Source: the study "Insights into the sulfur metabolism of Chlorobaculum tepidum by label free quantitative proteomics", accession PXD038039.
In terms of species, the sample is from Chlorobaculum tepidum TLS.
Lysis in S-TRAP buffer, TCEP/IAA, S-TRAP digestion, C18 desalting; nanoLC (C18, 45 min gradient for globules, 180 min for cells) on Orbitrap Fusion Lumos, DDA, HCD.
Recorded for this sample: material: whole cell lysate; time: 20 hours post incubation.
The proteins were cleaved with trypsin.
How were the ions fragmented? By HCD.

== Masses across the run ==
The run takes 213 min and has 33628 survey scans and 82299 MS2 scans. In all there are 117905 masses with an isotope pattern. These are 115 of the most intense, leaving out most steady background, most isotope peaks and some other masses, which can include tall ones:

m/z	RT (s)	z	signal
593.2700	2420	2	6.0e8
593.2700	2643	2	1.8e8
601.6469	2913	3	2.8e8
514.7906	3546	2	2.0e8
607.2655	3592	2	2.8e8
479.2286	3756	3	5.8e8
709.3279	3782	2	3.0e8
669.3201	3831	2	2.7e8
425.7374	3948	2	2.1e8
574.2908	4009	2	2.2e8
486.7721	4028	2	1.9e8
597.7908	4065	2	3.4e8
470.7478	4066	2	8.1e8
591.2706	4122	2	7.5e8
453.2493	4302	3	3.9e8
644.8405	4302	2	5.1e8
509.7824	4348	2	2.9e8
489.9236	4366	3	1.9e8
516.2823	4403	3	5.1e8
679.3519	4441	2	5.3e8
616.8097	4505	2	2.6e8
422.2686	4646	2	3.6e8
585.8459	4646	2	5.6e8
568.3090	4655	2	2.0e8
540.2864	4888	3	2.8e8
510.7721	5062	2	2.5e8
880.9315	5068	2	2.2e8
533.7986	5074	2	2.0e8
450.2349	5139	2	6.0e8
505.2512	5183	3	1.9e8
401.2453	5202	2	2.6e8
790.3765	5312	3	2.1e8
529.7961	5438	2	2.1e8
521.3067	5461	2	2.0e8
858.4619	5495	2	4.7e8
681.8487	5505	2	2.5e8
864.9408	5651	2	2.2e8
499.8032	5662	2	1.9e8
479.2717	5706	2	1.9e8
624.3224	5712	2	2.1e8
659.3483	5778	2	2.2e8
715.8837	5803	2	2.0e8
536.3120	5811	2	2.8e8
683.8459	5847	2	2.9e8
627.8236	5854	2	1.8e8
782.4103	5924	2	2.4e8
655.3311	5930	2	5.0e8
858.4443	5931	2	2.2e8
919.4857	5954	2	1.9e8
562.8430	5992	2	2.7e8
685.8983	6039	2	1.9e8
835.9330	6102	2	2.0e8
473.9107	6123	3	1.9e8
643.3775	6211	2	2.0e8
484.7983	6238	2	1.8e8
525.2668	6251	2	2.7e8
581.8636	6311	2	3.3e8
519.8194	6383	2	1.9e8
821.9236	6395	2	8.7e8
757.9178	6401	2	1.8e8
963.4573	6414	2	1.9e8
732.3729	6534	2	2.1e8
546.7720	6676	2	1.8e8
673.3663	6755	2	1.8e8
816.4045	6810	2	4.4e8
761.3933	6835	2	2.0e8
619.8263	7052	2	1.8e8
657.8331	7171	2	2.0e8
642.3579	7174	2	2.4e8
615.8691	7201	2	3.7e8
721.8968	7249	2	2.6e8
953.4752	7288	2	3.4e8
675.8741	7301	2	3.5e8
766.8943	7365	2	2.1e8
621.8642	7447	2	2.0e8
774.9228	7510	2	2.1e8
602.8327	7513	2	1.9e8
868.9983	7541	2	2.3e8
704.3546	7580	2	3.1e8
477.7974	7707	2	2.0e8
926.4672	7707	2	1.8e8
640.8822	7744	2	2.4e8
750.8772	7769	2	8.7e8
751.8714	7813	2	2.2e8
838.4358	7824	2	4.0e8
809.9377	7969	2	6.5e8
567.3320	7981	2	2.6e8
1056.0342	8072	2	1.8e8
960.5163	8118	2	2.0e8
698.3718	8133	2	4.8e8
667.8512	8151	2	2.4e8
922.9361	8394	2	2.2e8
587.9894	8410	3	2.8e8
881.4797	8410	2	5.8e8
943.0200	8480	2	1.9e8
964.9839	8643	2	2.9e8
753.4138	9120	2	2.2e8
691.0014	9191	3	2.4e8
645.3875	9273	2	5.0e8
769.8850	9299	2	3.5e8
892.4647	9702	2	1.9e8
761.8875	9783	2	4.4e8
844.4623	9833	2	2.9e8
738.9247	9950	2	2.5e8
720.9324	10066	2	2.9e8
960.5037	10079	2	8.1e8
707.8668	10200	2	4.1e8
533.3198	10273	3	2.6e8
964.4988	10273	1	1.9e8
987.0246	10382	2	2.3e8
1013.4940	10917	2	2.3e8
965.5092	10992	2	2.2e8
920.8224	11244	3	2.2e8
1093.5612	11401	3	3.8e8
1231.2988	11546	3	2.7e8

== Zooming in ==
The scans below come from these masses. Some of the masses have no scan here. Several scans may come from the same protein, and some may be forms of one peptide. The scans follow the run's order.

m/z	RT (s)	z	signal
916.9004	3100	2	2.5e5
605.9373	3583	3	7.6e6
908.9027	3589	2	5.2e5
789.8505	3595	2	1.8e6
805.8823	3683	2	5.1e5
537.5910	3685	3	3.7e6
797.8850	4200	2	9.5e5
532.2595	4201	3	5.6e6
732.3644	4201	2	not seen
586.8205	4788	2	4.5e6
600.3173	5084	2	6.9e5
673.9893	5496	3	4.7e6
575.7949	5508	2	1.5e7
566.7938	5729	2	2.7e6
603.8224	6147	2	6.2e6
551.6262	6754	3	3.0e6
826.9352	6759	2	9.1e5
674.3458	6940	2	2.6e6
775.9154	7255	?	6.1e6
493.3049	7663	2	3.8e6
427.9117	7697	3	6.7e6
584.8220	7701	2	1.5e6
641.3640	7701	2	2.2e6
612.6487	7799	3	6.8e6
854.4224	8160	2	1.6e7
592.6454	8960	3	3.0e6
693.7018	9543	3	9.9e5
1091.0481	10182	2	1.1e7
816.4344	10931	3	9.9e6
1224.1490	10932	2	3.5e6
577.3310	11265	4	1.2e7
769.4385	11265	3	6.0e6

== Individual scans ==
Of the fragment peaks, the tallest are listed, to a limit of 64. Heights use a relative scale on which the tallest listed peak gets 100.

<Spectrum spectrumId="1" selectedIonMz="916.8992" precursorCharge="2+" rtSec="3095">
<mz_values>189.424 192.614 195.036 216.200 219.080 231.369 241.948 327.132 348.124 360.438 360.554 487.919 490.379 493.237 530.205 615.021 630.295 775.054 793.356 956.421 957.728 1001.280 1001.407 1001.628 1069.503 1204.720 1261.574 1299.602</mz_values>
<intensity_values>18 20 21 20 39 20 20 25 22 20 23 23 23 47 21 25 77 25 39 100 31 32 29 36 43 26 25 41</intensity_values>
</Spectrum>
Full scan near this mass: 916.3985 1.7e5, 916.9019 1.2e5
Candidate sequences:
1. M(ox)AEGQTEIYYHSGSSR isolated at M+1 [99%]
Protein: Chaperone protein HtpG (htpG, Q8KE61)
Explained peaks:
b2 219.080
internal YY 327.132
b3 348.124
y5 493.237
y6 630.295
y7 793.356
y8 956.421
y9 1069.503
y11 1299.602

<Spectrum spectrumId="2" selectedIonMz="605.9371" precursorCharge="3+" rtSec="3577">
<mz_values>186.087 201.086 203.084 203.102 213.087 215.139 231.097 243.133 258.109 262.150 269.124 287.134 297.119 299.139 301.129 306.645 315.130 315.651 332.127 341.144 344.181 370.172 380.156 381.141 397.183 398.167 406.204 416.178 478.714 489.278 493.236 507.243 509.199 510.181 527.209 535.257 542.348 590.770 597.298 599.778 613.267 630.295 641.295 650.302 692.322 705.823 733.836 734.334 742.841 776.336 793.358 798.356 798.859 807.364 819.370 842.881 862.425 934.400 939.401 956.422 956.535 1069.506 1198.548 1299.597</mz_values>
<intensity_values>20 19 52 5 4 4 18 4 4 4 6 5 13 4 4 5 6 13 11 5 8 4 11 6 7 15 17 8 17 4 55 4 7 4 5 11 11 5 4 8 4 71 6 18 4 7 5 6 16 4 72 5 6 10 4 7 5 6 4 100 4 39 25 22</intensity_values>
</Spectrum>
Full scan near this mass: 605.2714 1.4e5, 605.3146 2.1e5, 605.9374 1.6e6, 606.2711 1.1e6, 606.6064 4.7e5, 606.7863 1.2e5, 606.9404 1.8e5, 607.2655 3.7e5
Candidate sequences:
1. MAEGQTEIYYHSGSSR [99%]
Protein: Chaperone protein HtpG (htpG, Q8KE61)
Explained peaks:
internal GQ 186.087
internal AE 201.086
b2 203.084
internal TE-CO 203.102
internal TE-H2O 213.087
internal EI-CO 215.139
internal TE 231.097
internal EI 243.133
internal AEG 258.109
y2 262.150
internal GQT-H2O 269.124
internal GQT 287.134
internal EGQ-H2O 297.119
internal YH 301.129
y6-H2O^2+ 306.645
internal EGQ 315.130
y6^2+ 315.651
b3 332.127
internal TEI 344.181
y7^2+ 397.183
y4 406.204
internal EGQT 416.178
y8^2+ 478.714
y5 493.236
internal TEIY 507.243
y9^2+ 535.257
y10-H2O^2+ 590.770
y10^2+ 599.778
y6-NH3 613.267
y6 630.295
y11-H2O^2+ 641.295
y11^2+ 650.302
y12-NH3^2+ 705.823
y13-H2O^2+ 733.836
y13-NH3^2+ 734.334
y13^2+ 742.841
y7-NH3 776.336
y7 793.358
y14-H2O^2+ 798.356
y14-H2O^2+ 13C 798.859
y14^2+ 807.364
y15^2+ 842.881
y8-NH3 939.401
y8 956.422
y9 1069.506
y10 1198.548
y11 1299.597

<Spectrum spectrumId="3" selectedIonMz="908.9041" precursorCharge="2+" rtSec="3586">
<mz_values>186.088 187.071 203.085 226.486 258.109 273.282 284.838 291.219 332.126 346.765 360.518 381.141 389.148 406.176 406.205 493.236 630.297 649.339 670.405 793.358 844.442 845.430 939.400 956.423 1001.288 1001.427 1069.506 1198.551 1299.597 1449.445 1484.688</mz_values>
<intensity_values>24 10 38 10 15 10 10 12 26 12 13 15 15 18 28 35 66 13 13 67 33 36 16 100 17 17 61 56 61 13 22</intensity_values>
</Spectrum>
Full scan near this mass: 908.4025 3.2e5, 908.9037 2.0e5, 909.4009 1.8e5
Candidate sequences:
1. MAEGQTEIYYHSGSSR isolated at M+1 [99%]
Protein: Chaperone protein HtpG (htpG, Q8KE61)
Explained peaks:
internal GQ 186.088
internal EG 187.071
b2 203.085
internal AEG 258.109
b3 332.126
b4 389.148
y4 406.205
y5 493.236
y6 630.297
y7 793.358
y8-NH3 939.400
y8 956.423
y9 1069.506
y10 1198.551
y11 1299.597
y13 1484.688

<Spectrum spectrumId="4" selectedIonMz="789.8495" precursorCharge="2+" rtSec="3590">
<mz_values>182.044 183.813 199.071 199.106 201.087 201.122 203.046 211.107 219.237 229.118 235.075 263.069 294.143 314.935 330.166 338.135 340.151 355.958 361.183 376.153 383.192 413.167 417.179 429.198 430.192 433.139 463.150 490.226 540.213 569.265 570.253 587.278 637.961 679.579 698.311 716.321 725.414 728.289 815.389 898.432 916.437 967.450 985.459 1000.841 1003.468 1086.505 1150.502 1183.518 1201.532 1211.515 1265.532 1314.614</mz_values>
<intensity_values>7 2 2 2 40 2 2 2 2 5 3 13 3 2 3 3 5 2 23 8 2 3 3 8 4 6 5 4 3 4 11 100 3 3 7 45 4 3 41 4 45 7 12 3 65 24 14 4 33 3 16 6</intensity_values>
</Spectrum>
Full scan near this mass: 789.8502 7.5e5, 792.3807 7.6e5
Candidate sequences:
1. AEIDM(ox)STVEPEGER [99%]
Protein: Chaperone protein HtpG (htpG, Q8KE61)
Explained peaks:
b2 201.087
internal TV 201.122
internal ID 229.118
internal M(ox)S 235.075
internal DM(ox) 263.069
internal TVE 330.166
y3 361.183
internal IDM(ox) 376.153
internal EPEG 413.167
b4 429.198
y4 490.226
y5-H2O 569.265
y5-NH3 570.253
y5 587.278
y6-H2O 698.311
y6 716.321
y7 815.389
y8-H2O 898.432
y8 916.437
y9-H2O 985.459
y9 1003.468
y10-CH4SO 1086.505
y10 1150.502
y11-CH4SO 1201.532
y11 1265.532
y12-CH4SO 1314.614

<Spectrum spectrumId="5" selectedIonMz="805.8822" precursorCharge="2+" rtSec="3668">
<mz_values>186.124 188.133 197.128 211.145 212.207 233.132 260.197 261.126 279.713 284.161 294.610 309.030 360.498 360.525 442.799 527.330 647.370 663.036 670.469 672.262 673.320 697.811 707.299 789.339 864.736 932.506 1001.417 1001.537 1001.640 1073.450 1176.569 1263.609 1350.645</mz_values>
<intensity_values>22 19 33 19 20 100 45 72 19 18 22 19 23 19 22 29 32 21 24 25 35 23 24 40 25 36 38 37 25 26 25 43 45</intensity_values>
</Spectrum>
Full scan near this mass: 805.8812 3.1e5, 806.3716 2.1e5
Candidate sequences:
1. M(ox)LSSDEGLDKSGDLK [90%]
Protein: Chaperone protein HtpG (htpG, Q8KE61)
Explained peaks:
b2-CH4SO 197.128
a2 233.132
y2 260.197
b2 261.126
b3-CH4SO 284.161
y6 647.370
y9 932.506
y11 1176.569
y12 1263.609
y13 1350.645

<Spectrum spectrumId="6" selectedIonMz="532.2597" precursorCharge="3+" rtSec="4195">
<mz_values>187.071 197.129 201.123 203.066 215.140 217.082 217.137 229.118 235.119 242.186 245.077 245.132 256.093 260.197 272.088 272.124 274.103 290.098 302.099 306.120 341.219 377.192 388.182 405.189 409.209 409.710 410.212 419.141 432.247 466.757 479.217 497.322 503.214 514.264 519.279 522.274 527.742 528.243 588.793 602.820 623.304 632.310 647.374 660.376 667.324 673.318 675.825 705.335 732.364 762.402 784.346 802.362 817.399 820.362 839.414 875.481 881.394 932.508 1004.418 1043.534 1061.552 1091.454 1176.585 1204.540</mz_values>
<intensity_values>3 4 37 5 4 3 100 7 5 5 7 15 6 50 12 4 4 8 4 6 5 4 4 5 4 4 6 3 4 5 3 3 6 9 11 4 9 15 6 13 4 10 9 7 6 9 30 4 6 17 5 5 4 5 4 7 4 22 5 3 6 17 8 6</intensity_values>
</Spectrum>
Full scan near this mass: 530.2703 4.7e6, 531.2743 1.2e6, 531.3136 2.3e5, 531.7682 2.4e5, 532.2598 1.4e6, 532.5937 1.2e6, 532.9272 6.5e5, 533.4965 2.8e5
Compared with scan 5, this peptide measures about 15.99 Da lighter. The peaks in common include scan 5's y2, y6, y9 and y11. Shifted by that mass: that scan's b2 to 245.132.
Candidate sequences:
1. MLSSDEGLDKSGDLK [99%]
Protein: Chaperone protein HtpG (htpG, Q8KE61)
Explained peaks:
internal EG 187.071
internal LS 201.123
internal SD 203.066
internal DE-CO 217.082
a2 217.137
internal LD 229.118
y2-H2O 242.186
internal DE 245.077
b2 245.132
y2 260.197
internal SSD-H2O 272.088
internal SSD 290.098
internal DEG 302.099
internal DKSG 388.182
internal SSDE 419.141
y4 432.247
y9^2+ 466.757
y5 519.279
y10-H2O^2+ 522.274
y11^2+ 588.793
y12-H2O^2+ 623.304
y12^2+ 632.310
y6 647.374
y13^2+ 675.825
y14^2+ 732.364
y7 762.402
y8 875.481
y9 932.508
y10-H2O 1043.534
y10 1061.552
y11 1176.585

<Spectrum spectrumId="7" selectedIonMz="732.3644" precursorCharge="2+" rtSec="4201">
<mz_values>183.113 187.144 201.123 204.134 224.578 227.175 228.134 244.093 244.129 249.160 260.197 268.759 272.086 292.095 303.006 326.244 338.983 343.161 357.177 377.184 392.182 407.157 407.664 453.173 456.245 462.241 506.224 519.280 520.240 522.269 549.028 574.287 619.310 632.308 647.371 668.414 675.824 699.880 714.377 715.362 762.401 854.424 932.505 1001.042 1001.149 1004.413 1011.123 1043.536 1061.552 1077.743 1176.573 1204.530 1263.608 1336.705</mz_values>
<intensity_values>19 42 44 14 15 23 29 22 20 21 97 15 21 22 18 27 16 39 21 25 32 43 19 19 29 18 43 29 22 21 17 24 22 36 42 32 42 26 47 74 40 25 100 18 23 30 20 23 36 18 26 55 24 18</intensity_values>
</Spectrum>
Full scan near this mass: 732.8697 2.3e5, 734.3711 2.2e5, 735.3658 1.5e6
Against scan 6, the neutral mass is about 131.04 Da lighter. The peaks in common include that scan's y5, y6, y7, y9, y10, y11, y12^2+ and y13^2+.
Candidate sequences:
1. LSSDEGLDKSGDLK [99%]
Protein: Chaperone protein HtpG (htpG, Q8KE61)
Explained peaks:
b2-H2O 183.113
b2 201.123
y2 260.197
y5 519.280
y10-H2O^2+ 522.269
y12^2+ 632.308
y6 647.371
y13^2+ 675.824
y7 762.401
y9 932.505
y10-H2O 1043.536
y10 1061.552
y11 1176.573
b12 1204.530
y12 1263.608

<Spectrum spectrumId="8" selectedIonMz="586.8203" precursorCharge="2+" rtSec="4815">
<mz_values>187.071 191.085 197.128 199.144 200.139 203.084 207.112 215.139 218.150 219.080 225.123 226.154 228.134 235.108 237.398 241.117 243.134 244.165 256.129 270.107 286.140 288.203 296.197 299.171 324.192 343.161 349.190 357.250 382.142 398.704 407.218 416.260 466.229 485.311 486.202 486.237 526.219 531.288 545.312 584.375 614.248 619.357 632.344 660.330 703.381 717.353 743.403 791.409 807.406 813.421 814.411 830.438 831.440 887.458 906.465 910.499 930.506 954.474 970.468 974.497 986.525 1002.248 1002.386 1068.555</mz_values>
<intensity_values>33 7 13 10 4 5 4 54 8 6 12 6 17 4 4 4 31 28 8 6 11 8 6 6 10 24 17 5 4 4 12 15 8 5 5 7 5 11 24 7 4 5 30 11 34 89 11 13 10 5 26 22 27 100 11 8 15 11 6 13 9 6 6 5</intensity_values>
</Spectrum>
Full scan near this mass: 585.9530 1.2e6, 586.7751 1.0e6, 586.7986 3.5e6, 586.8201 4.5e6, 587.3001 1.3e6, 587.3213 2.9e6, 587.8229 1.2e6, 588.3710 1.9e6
Candidate sequences:
1. ELVQASPVMAK [99%]
Protein: Chaperone protein HtpG (htpG, Q8KE61)
Explained peaks:
y2-H2O 200.139
a2 215.139
y2 218.150
b2-H2O 225.123
b2 243.134
internal ASP 256.129
internal VQA 299.171
b3-H2O 324.192
y3 349.190
y8-H2O^2+ 407.218
y5 545.312
y6 632.344
y7 703.381
y8-H2O 813.421
y8-NH3 814.411
y8 831.440
y9 930.506
Likely co-fragmented peptide: DAVGIGEDQLR (2+, m/z 586.80): b2 187.071, b3 286.140, y2 288.203, b4 343.161, y3 416.260, y4 531.288, y5 660.330, y6 717.353, y7 830.438, y8 887.458, y9 986.525

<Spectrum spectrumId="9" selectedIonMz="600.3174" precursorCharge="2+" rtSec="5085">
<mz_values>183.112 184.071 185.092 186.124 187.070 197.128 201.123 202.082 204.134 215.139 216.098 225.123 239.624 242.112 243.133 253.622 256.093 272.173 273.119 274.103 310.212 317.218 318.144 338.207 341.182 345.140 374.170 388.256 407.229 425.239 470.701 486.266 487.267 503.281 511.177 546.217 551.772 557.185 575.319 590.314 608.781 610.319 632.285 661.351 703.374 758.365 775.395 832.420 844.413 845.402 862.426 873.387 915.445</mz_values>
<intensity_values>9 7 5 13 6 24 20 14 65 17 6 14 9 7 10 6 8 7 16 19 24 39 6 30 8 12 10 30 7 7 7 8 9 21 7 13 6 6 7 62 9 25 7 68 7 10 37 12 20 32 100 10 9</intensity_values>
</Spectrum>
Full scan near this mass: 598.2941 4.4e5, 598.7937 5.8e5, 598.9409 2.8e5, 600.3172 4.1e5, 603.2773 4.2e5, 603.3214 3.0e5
Candidate sequences:
1. (pyro)-ELISNASDALGK [75%]
2. anything else [25%]
Protein: Chaperone protein HtpG (htpG, Q8KE61), if the peptide is right
Explained peaks:
internal IS-H2O 183.112
internal SN-H2O 184.071
y2-H2O 186.124
internal DA 187.070
a2 197.128
internal IS 201.123
internal SN 202.082
y2 204.134
b2 225.123
internal ASD-H2O 256.093
internal SNA 273.119
internal ASD 274.103
a3 310.212
y3 317.218
b3 338.207
internal ASDA 345.140
y4 388.256
b4-H2O 407.229
b4 425.239
y5 503.281
y6 590.314
b6 610.319
y7 661.351
y8-NH3 758.365
y8 775.395
y9-H2O 844.413
y9-NH3 845.402
y9 862.426

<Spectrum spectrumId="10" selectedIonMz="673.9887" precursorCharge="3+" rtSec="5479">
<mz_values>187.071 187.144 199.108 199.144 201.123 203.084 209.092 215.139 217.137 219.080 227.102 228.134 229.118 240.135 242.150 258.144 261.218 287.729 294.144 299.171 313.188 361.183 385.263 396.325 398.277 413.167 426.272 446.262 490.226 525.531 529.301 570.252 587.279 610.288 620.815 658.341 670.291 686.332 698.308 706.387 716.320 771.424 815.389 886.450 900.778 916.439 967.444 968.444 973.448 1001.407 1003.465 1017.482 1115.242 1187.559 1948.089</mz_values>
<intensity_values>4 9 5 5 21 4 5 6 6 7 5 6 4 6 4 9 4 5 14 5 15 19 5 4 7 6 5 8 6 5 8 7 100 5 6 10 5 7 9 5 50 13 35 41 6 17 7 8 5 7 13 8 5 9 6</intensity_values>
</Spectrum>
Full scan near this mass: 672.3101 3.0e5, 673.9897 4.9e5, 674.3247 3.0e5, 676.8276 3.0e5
Compared with scan 4, the neutral mass is about 441.26 Da heavier. The peaks in common include scan 4's y3, y4, y5, y6, y7, y8 and y9.
Candidate sequences:
1. SIEKAEIDMSTVEPEGER [99%]
Protein: Chaperone protein HtpG (htpG, Q8KE61)
Explained peaks:
internal EG 187.071
internal EP-CO 199.108
b2 201.123
internal EP-H2O 209.092
internal MS 219.080
internal EP 227.102
internal ID 229.118
internal EK-H2O 240.135
internal EK 258.144
y5^2+ 294.144
y3 361.183
internal EPEG 413.167
y4 490.226
b5 529.301
y5-NH3 570.252
y5 587.279
b6 658.341
y6-H2O 698.308
y6 716.320
b7 771.424
y7 815.389
b8 886.450
y8 916.439
y9 1003.465
b9 1017.482
b11-H2O 1187.559

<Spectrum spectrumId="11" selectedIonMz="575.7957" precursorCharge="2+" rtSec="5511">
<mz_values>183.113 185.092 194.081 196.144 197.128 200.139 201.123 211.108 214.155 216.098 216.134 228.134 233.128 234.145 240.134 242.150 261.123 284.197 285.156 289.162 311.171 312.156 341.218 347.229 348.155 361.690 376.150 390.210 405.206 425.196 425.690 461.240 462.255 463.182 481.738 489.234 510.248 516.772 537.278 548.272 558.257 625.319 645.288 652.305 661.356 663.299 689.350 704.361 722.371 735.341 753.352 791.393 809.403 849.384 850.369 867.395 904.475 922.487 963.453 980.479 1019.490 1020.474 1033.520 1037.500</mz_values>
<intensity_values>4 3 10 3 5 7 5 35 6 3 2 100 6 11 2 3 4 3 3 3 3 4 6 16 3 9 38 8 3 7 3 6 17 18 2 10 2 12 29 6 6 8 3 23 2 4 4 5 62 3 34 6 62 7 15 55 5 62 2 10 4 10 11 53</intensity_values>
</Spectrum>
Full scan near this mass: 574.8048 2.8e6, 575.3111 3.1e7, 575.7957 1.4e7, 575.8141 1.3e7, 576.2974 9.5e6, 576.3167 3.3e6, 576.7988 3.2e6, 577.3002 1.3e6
Candidate sequences:
1. IGLNTDFTNR [99%]
Protein: Chaperone protein HtpG (htpG, Q8KE61)
Explained peaks:
b3 284.197
internal GLN 285.156
y2 289.162
y3 390.210
y7-H2O^2+ 425.196
y7-NH3^2+ 425.690
y8-H2O^2+ 481.738
y9-H2O^2+ 510.248
y4 537.278
y5 652.305
y6-H2O 735.341
y6 753.352
y7-H2O 849.384
y7-NH3 850.369
y7 867.395
y8-NH3 963.453
y8 980.479
y9-H2O 1019.490
y9-NH3 1020.474
y9 1037.500
Likely co-fragmented peptide: VQISPYDLSK (2+, m/z 575.31): b2 228.134, y2 234.145, b3 341.218, y3 347.229, y4 462.255, y5 625.319, y6 722.371, y7 809.403, y8 922.487

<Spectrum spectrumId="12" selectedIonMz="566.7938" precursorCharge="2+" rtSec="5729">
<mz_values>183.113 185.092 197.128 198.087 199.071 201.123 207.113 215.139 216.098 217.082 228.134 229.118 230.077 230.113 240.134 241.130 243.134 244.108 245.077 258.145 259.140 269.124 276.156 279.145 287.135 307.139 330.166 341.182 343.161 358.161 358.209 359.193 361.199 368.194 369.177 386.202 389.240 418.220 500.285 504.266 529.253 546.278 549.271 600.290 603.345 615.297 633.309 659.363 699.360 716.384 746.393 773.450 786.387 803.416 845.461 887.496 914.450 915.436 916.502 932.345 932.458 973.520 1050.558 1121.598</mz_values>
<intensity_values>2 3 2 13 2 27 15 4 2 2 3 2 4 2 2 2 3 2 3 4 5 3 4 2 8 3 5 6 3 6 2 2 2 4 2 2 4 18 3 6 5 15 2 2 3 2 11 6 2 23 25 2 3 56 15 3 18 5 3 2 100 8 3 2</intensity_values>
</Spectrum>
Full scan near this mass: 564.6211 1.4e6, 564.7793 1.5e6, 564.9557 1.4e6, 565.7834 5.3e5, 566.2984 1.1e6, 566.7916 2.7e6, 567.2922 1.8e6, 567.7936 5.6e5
Candidate sequences:
1. SIESGLQGWR [90%]
Protein: Chaperone protein HtpG (htpG, Q8KE61)
Explained peaks:
b2-H2O 183.113
internal ES-H2O 199.071
b2 201.123
internal IE-CO 215.139
internal ES 217.082
internal SGL-H2O 240.134
internal IE 243.134
internal GW 244.108
internal SGL 258.145
b3 330.166
y2 361.199
y3 418.220
y4-NH3 529.253
y4 546.278
y5 659.363
y6-NH3 699.360
y6 716.384
y7-NH3 786.387
y7 803.416
y8-H2O 914.450
y8-NH3 915.436
y8 932.458
Likely co-fragmented peptide: GTGAVLEDLEK (2+, m/z 566.30): b3 216.098, y2 276.156, b4 287.135, b5 386.202, y3 389.240, y4 504.266, y5 633.309, y6 746.393, y7 845.461, y8 916.502, y9 973.520

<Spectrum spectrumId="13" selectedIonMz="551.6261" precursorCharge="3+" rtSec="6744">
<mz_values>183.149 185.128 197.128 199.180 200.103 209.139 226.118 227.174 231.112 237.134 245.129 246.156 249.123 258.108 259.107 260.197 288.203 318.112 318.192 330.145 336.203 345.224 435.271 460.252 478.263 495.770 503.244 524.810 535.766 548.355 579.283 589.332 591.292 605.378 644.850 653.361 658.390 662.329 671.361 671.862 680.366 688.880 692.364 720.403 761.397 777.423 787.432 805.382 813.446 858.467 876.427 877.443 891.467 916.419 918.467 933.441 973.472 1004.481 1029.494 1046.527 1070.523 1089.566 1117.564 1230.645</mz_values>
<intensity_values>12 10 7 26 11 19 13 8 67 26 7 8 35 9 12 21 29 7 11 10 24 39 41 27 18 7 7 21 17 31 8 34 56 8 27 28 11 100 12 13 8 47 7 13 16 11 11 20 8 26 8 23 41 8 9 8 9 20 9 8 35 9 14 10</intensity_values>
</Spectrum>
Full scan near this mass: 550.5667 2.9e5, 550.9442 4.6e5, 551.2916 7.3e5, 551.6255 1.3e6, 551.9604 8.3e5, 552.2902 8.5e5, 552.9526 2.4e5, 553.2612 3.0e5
Candidate sequences:
1. EFAQEYRVEQIIK [90%]
Protein: Chaperone protein HtpG (htpG, Q8KE61)
Explained peaks:
a2 249.123
b2-H2O 259.107
y2 260.197
b3-H2O 330.145
b8-H2O^2+ 503.244
y8^2+ 524.810
y9^2+ 589.332
y10-NH3^2+ 644.850
y10^2+ 653.361
y11-NH3^2+ 680.366
y11^2+ 688.880
Likely co-fragmented peptide: HVVVIGDGNVAMDVAR (3+, m/z 551.29): b2 237.134, y2 246.156, b3 336.203, y3 345.224, b4 435.271, y4 460.252, b5 548.355, y5 591.292, b6 605.378, y6 662.329, b7 720.403, y7 761.397, b8 777.423, b9 891.467

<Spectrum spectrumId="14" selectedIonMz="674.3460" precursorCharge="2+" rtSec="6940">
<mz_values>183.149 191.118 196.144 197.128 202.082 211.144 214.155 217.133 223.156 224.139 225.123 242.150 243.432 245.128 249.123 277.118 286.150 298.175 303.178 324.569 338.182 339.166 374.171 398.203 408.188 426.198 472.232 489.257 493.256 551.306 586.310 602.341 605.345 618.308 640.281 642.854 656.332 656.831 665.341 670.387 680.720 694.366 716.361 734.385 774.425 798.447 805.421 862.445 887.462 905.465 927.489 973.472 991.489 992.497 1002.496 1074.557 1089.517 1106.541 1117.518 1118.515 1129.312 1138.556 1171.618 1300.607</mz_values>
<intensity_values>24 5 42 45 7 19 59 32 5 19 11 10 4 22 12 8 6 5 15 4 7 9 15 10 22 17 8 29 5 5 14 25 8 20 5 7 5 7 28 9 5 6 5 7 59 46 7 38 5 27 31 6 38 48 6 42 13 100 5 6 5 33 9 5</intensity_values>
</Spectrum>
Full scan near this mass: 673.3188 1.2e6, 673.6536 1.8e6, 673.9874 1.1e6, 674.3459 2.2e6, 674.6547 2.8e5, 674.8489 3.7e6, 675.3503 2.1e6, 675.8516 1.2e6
Candidate sequences:
1. QINSMTALWQR [99%]
Protein: Chaperone protein HtpG (htpG, Q8KE61)
Explained peaks:
internal NS 202.082
a2 214.155
b2-H2O 224.139
b2-NH3 225.123
b2 242.150
y2-NH3 286.150
y2 303.178
b3-H2O 338.182
b3-NH3 339.166
b4-NH3 426.198
y3-NH3 472.232
y3 489.257
y4 602.341
prec-H2O^2+ 665.341
y6 774.425
y7-H2O 887.462
y7 905.465
y8 992.497
y9-NH3 1089.517
y9 1106.541

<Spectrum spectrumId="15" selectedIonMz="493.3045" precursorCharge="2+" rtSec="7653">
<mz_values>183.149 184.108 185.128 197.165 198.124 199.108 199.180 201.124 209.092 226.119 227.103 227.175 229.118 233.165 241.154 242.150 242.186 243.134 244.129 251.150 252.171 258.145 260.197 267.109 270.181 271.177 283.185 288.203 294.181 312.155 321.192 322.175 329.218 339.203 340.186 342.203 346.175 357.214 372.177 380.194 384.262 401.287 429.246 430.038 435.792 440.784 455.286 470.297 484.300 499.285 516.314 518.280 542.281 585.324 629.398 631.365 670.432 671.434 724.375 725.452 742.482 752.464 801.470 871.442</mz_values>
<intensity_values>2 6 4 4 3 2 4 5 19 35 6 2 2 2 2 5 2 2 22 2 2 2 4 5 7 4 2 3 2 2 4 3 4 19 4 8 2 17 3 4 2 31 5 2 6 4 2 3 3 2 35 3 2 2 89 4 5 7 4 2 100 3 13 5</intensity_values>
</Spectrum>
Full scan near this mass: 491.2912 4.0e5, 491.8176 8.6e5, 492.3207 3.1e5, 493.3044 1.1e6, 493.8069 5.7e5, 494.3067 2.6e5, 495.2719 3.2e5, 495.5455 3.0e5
Candidate sequences:
1. DKLIDLLR [99%]
Protein: Chaperone protein HtpG (htpG, Q8KE61)
Explained peaks:
internal LI-CO 199.180
internal ID-CO 201.124
b2-H2O 226.119
b2-NH3 227.103
internal LI 227.175
internal ID 229.118
internal KL 242.186
b2 244.129
y2-NH3 271.177
y2 288.203
a3 329.218
b3-H2O 339.203
b3-NH3 340.186
internal LID 342.203
b3 357.214
y3-NH3 384.262
y3 401.287
y7^2+ 435.792
internal LIDL 455.286
b4 470.297
prec-H2O^2+ 484.300
y4-NH3 499.285
y4 516.314
b5 585.324
y5 629.398
y6-NH3 725.452
y6 742.482

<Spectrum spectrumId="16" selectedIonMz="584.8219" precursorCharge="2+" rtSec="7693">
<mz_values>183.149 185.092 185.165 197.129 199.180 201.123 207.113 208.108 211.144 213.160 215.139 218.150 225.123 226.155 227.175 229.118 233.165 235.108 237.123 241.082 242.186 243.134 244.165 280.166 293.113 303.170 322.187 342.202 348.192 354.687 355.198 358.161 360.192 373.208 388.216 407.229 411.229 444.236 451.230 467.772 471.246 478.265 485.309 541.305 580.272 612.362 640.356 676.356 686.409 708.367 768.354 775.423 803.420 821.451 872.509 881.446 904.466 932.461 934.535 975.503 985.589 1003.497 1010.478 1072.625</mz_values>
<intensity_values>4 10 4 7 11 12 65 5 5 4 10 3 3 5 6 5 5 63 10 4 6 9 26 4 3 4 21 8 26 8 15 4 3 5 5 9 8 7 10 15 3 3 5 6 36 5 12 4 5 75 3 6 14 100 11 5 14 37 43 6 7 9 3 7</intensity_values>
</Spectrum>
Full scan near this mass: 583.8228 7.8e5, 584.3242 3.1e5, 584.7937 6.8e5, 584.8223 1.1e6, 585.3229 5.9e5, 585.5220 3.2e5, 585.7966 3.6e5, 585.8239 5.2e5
Candidate sequences:
1. SFILKEEFR [99%]
Protein: Chaperone protein HtpG (htpG, Q8KE61)
Explained peaks:
internal IL-CO 199.180
a2 207.113
internal IL 227.175
b2 235.108
internal LK 242.186
y2 322.187
b3 348.192
y5^2+ 354.687
y6^2+ 411.229
y3 451.230
y7^2+ 467.772
y8^2+ 541.305
y4 580.272
y5 708.367
y6 821.451
y7 934.535

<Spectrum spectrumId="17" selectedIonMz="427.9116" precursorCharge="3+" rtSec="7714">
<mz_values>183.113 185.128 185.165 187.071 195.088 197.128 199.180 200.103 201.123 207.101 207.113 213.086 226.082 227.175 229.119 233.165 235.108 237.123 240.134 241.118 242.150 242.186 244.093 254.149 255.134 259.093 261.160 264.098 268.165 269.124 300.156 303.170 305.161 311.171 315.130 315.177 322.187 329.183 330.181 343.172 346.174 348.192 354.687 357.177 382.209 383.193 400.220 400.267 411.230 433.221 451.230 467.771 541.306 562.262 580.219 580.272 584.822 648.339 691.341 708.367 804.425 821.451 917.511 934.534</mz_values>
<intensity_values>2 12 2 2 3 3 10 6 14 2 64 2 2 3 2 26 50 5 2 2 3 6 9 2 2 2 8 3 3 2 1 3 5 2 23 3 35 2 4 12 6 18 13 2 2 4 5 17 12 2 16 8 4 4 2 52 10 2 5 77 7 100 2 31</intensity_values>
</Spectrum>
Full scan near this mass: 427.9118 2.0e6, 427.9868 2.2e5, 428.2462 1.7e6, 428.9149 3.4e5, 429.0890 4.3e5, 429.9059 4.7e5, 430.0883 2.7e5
Relative to scan 16, this peptide measures about 113.08 Da heavier. The peaks in common include scan 16's y4, y5, y5^2+, y6, y6^2+, y7, y7^2+ and y8^2+. Moved by the same mass: that scan's b2 to 348.192 (b3 here).
Candidate sequences:
1. ISFILKEEFR [99%]
Protein: Chaperone protein HtpG (htpG, Q8KE61)
Explained peaks:
b2-H2O 183.113
internal IL-CO 199.180
b2 201.123
internal SF-CO 207.113
internal IL 227.175
internal FI-CO 233.165
internal SF 235.108
internal LK 242.186
internal EE 259.093
internal FI 261.160
y2-NH3 305.161
y2 322.187
b3-H2O 330.181
y5-NH3^2+ 346.174
b3 348.192
y5^2+ 354.687
y6^2+ 411.230
y3-H2O 433.221
y3 451.230
y7^2+ 467.771
y8^2+ 541.306
y4-H2O 562.262
y4 580.272
y9^2+ 584.822
y5-NH3 691.341
y5 708.367
y6-NH3 804.425
y6 821.451
y7-NH3 917.511
y7 934.534

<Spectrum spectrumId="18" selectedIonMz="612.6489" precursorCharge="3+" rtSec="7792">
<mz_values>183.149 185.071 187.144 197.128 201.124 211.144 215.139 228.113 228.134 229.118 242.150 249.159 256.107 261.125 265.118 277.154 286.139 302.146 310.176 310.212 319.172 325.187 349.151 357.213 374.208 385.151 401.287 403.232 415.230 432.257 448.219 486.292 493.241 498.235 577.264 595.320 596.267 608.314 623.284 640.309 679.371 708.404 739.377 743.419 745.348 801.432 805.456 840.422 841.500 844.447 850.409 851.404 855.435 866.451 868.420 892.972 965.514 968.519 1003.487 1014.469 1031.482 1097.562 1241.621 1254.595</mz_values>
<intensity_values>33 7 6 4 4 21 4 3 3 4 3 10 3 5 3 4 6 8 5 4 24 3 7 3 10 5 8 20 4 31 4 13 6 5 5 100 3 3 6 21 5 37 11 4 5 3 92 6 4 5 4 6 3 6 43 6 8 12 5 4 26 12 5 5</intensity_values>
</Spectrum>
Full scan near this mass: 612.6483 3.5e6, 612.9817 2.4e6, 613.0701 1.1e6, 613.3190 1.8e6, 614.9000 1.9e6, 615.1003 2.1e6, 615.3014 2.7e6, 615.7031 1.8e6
Candidate sequences:
1. KYSNFVEYPIYIGSR [99%]
Protein: Chaperone protein HtpG (htpG, Q8KE61)
Explained peaks:
internal PI-CO 183.149
internal VE-CO 201.124
internal PI 211.144
internal VE 229.118
internal IY-CO 249.159
internal YP 261.125
internal IY 277.154
y3-NH3 302.146
y3 319.172
internal SNF 349.151
internal YPI 374.208
y7^2+ 403.232
y4-NH3 415.230
y4 432.257
internal SNFV 448.219
b4 493.241
y5 595.320
b5-NH3 623.284
b5 640.309
y6 708.404
b6 739.377
y7 805.456
a7 840.422
b7-H2O 850.409
b7 868.420
y8 968.519
a8 1003.487
b8 1031.482
y9 1097.562
b10 1241.621

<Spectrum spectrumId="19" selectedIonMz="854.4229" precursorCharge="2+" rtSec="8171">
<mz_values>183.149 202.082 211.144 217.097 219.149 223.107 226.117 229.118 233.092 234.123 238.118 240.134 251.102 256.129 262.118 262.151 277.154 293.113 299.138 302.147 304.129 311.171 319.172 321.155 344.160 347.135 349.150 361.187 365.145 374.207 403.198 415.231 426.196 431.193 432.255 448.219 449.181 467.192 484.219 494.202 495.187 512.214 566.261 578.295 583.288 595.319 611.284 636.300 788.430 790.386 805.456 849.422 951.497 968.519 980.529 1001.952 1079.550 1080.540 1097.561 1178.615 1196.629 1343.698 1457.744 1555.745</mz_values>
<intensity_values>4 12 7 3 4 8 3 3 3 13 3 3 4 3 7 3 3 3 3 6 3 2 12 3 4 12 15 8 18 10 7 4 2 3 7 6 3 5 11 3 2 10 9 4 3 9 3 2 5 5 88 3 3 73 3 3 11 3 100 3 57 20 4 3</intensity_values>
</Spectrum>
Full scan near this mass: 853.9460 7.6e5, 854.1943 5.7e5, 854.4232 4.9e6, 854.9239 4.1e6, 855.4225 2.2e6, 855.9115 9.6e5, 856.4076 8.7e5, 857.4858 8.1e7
Against scan 18, the neutral mass is about 128.09 Da lighter. The peaks in common include that scan's y3, y4, y5, y7, y8 and y9. Moved by the same mass: that scan's b4 to 365.145 (b3 here), b5 to 512.214 (b4 here), b6 to 611.284 (b5 here).
Candidate sequences:
1. YSNFVEYPIYIGSR [99%]
Protein: Chaperone protein HtpG (htpG, Q8KE61)
Explained peaks:
internal PI-CO 183.149
internal SN 202.082
internal PI 211.144
a2 223.107
internal VE 229.118
b2-H2O 233.092
internal NF-CO 234.123
b2 251.102
internal NF 262.118
y2 262.151
internal IY 277.154
internal EY 293.113
y3-NH3 302.147
y3 319.172
b3-H2O 347.135
internal SNF 349.150
internal NFV 361.187
b3 365.145
internal YPI 374.207
y4-NH3 415.231
y4 432.255
internal SNFV 448.219
a4 484.219
b4-H2O 494.202
b4-NH3 495.187
b4 512.214
y5-NH3 578.295
a5 583.288
y5 595.319
b5 611.284
y7-NH3 788.430
y7 805.456
y8-NH3 951.497
y8 968.519
y9-H2O 1079.550
y9-NH3 1080.540
y9 1097.561
y10-H2O 1178.615
y10 1196.629
y11 1343.698
y12 1457.744

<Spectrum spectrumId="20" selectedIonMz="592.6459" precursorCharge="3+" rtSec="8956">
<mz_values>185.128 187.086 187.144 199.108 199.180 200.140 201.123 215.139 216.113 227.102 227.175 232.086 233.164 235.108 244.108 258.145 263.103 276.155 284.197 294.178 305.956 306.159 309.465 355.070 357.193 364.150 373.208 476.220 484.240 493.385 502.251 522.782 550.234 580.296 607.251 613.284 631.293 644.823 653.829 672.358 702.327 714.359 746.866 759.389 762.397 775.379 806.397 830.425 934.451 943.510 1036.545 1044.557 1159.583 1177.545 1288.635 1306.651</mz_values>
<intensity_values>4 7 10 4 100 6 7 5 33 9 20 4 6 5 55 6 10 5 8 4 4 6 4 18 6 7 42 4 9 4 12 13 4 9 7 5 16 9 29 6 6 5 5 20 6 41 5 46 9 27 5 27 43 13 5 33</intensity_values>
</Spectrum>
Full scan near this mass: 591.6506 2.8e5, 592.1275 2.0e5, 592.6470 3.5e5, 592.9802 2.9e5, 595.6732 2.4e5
Candidate sequences:
1. LLGWFDTIAKEEPEK [99%]
Protein: Chaperone protein HtpG (htpG, Q8KE61)
Explained peaks:
internal IA 185.128
internal TI-CO 187.144
internal EP-CO 199.108
a2 199.180
internal AK 200.140
internal TI 215.139
internal GW-CO 216.113
internal EP 227.102
b2 227.175
internal FD-CO 235.108
internal GW 244.108
y2-H2O 258.145
internal FD 263.103
y2 276.155
b3 284.197
internal LGW 357.193
internal FDT 364.150
y3 373.208
y4-H2O 484.240
y4 502.251
y9^2+ 522.782
internal WFDT 550.234
y10^2+ 580.296
y5-H2O 613.284
y5 631.293
y11-H2O^2+ 644.823
y11^2+ 653.829
b6-H2O 714.359
y12^2+ 746.866
y6 759.389
y13^2+ 775.379
y7 830.425
y8 943.510
y9 1044.557
y10 1159.583
y11-H2O 1288.635
y11 1306.651

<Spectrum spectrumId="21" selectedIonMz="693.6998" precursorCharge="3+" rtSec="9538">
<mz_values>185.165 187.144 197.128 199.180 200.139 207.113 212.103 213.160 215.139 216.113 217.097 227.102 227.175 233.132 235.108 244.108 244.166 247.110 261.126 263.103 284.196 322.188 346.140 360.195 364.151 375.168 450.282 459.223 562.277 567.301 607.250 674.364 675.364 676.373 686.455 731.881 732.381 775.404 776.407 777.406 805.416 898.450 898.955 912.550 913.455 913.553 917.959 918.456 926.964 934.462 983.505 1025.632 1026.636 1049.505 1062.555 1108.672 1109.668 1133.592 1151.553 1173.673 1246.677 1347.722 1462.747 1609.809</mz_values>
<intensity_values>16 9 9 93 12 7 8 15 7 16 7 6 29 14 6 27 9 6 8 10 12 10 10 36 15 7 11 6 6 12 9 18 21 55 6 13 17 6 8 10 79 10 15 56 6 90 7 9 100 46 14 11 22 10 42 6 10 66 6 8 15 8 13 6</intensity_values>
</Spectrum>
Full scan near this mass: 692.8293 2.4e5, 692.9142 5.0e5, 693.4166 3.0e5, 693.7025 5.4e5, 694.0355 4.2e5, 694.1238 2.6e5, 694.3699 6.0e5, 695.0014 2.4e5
Against scan 20, this peptide measures about 303.16 Da heavier. Shared peaks include that scan's b2 and b3. Moved by the same mass: that scan's y3 to 676.373 (y5 here), y4 to 805.416 (y6 here), y5 to 934.462 (y7 here), y6 to 1062.555 (y8 here), y7 to 1133.592 (y9 here).
Candidate sequences:
1. LLGWFDTIAKEEPEKFR [99%]
Protein: Chaperone protein HtpG (htpG, Q8KE61)
Explained peaks:
internal TI-CO 187.144
internal TI-H2O 197.128
a2 199.180
internal AK 200.139
internal TI 215.139
internal GW-CO 216.113
internal EP 227.102
b2 227.175
internal FD-CO 235.108
internal GW 244.108
internal FD 263.103
b3 284.196
y2 322.188
internal FDT-H2O 346.140
internal FDT 364.151
y3 450.282
y7-NH3^2+ 459.223
y9^2+ 567.301
y11^2+ 674.364
y5 676.373
y12^2+ 731.881
y12^2+ 13C 732.381
y6 805.416
y14^2+ 898.450
y14^2+ 13C 898.955
y15-H2O^2+ 917.959
y15-NH3^2+ 918.456
y15^2+ 926.964
y7 934.462
y16^2+ 983.505
y8 1062.555
y9 1133.592
y10 1246.677
y11 1347.722
y12 1462.747
y13 1609.809
Likely co-fragmented peptide: IVM(ox)LPETIALLR (2+, m/z 692.91): b2 213.160, b3 360.195, y6 686.455, y8 912.550, y9 1025.632

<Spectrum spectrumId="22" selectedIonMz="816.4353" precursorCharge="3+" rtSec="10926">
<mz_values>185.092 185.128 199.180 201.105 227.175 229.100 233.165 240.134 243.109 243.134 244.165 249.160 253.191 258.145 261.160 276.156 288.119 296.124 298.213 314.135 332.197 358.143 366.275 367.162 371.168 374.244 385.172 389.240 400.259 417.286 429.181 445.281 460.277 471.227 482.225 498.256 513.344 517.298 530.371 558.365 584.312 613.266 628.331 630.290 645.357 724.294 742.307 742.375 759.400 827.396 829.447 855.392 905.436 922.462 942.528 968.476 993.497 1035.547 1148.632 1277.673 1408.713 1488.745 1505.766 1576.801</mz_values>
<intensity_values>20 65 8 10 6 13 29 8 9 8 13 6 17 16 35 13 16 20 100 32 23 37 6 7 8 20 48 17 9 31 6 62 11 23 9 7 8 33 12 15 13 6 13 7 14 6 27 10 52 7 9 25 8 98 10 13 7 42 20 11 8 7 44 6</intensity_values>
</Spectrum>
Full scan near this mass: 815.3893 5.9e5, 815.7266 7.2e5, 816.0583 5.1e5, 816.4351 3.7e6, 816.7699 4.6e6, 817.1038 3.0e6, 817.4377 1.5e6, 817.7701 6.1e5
Candidate sequences:
1. ALLFIPSEAPMELLYNQGALEK [99%]
Protein: Chaperone protein HtpG (htpG, Q8KE61)
Explained peaks:
internal PS 185.092
b2 185.128
internal LL-CO 199.180
internal PM-CO 201.105
internal LL 227.175
internal PM 229.100
internal LF-CO 233.165
internal NQ 243.109
internal EL 243.134
y2-H2O 258.145
internal LF 261.160
y2 276.156
internal SEA 288.119
internal PSE-H2O 296.124
b3 298.213
internal PSE 314.135
internal PME 358.143
internal NQGA 371.168
internal LLF 374.244
internal PSEA 385.172
y3 389.240
a4 417.286
internal EAPM 429.181
b4 445.281
y4 460.277
internal PMEL 471.227
internal PSEAP 482.225
y5 517.298
a5 530.371
b5 558.365
internal PMELL 584.312
internal PSEAPM 613.266
y6-NH3 628.331
y6 645.357
y7-NH3 742.375
y7 759.400
y8-NH3 905.436
y8 922.462
b9 942.528
y18-NH3^2+ 993.497
y9 1035.547
y10 1148.632
y11 1277.673
y12 1408.713
y13-NH3 1488.745
y13 1505.766
y14 1576.801

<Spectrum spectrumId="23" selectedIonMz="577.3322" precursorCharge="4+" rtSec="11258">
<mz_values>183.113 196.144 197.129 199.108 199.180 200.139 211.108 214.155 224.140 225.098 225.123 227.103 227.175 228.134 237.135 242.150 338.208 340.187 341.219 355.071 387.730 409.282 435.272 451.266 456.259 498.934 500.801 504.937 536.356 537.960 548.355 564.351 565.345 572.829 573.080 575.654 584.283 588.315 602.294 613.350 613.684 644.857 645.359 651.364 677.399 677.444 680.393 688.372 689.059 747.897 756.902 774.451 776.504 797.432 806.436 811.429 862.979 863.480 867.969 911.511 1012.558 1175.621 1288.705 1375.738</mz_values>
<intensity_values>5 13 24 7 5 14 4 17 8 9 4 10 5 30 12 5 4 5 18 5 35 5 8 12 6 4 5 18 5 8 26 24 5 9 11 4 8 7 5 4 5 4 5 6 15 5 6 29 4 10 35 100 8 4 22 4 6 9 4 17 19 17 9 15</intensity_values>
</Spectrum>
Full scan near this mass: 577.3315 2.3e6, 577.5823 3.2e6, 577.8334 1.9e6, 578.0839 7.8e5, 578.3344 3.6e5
Candidate sequences:
1. QLLNLIVHSLYTHPEIFLR [99%]
Protein: Chaperone protein HtpG (htpG, Q8KE61)
Explained peaks:
internal PE-CO 199.108
internal LL-CO 199.180
internal LN-CO 200.139
a2 214.155
b2-H2O 224.140
internal HS 225.098
b2-NH3 225.123
internal PE 227.103
internal LL 227.175
internal LN 228.134
internal VH 237.135
b2 242.150
b3-NH3 338.208
internal PEI 340.187
internal LLN 341.219
y6^2+ 387.730
y3 435.272
b4-H2O 451.266
y7^2+ 456.259
b9-H2O^2+ 500.801
y12^3+ 504.937
y13^3+ 537.960
y4 548.355
b5-H2O 564.351
prec-H2O^4+ 572.829
prec-NH3^4+ 573.080
y14^3+ 575.654
y9^2+ 588.315
y15^3+ 613.350
y15^3+ 13C 613.684
y10^2+ 644.857
y10^2+ 13C 645.359
y16^3+ 651.364
y5 677.399
y11^2+ 688.372
y17^3+ 689.059
y12-H2O^2+ 747.897
y12^2+ 756.902
y6 774.451
b7-H2O 776.504
y13-H2O^2+ 797.432
y13^2+ 806.436
y14^2+ 862.979
y14^2+ 13C 863.480
y7 911.511
y8 1012.558
y9 1175.621
y10 1288.705
y11 1375.738

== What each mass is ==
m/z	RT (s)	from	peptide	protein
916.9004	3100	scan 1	M(ox)AEGQTEIYYHSGSSR isolated at M+1	htpG
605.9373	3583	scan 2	MAEGQTEIYYHSGSSR	htpG
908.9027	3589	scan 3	MAEGQTEIYYHSGSSR isolated at M+1	htpG
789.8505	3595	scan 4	AEIDM(ox)STVEPEGER	htpG
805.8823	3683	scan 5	M(ox)LSSDEGLDKSGDLK	htpG
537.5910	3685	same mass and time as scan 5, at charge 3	M(ox)LSSDEGLDKSGDLK	htpG
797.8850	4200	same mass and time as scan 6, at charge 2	MLSSDEGLDKSGDLK	htpG
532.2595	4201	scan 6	MLSSDEGLDKSGDLK	htpG
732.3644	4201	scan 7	LSSDEGLDKSGDLK	htpG
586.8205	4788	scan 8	ELVQASPVMAK	htpG
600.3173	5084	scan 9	(pyro)-ELISNASDALGK (uncertain)	htpG, if the peptide is right
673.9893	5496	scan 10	SIEKAEIDMSTVEPEGER	htpG
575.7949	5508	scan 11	IGLNTDFTNR	htpG
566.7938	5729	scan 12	SIESGLQGWR	htpG
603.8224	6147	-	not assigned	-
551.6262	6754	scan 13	EFAQEYRVEQIIK	htpG
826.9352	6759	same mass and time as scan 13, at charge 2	EFAQEYRVEQIIK	htpG
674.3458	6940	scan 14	QINSMTALWQR	htpG
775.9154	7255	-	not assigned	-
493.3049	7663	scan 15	DKLIDLLR	htpG
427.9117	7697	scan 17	ISFILKEEFR	htpG
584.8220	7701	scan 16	SFILKEEFR	htpG
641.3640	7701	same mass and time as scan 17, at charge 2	ISFILKEEFR	htpG
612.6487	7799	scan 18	KYSNFVEYPIYIGSR	htpG
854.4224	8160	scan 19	YSNFVEYPIYIGSR	htpG
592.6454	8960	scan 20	LLGWFDTIAKEEPEK	htpG
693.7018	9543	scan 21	LLGWFDTIAKEEPEKFR	htpG
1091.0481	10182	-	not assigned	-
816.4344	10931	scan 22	ALLFIPSEAPMELLYNQGALEK	htpG
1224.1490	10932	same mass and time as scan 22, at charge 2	ALLFIPSEAPMELLYNQGALEK	htpG
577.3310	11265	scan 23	QLLNLIVHSLYTHPEIFLR	htpG
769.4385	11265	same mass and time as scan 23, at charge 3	QLLNLIVHSLYTHPEIFLR	htpG

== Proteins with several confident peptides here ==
- Scans 1, 2, 3, 4, 5, 6, 7, 8, 10, 11, 12, 13, 14, 15, 16, 17, 18, 19, 20, 21, 22 and 23: 19 peptides of Chaperone protein HtpG (htpG, Q8KE61). These scans cover residues 20-38, 55-69, 152-161, 184-232, 272-293, 336-346, 355-371, 383-400, 421-436 and 480-497 of its 629 residues. Scan 9 may belong here too.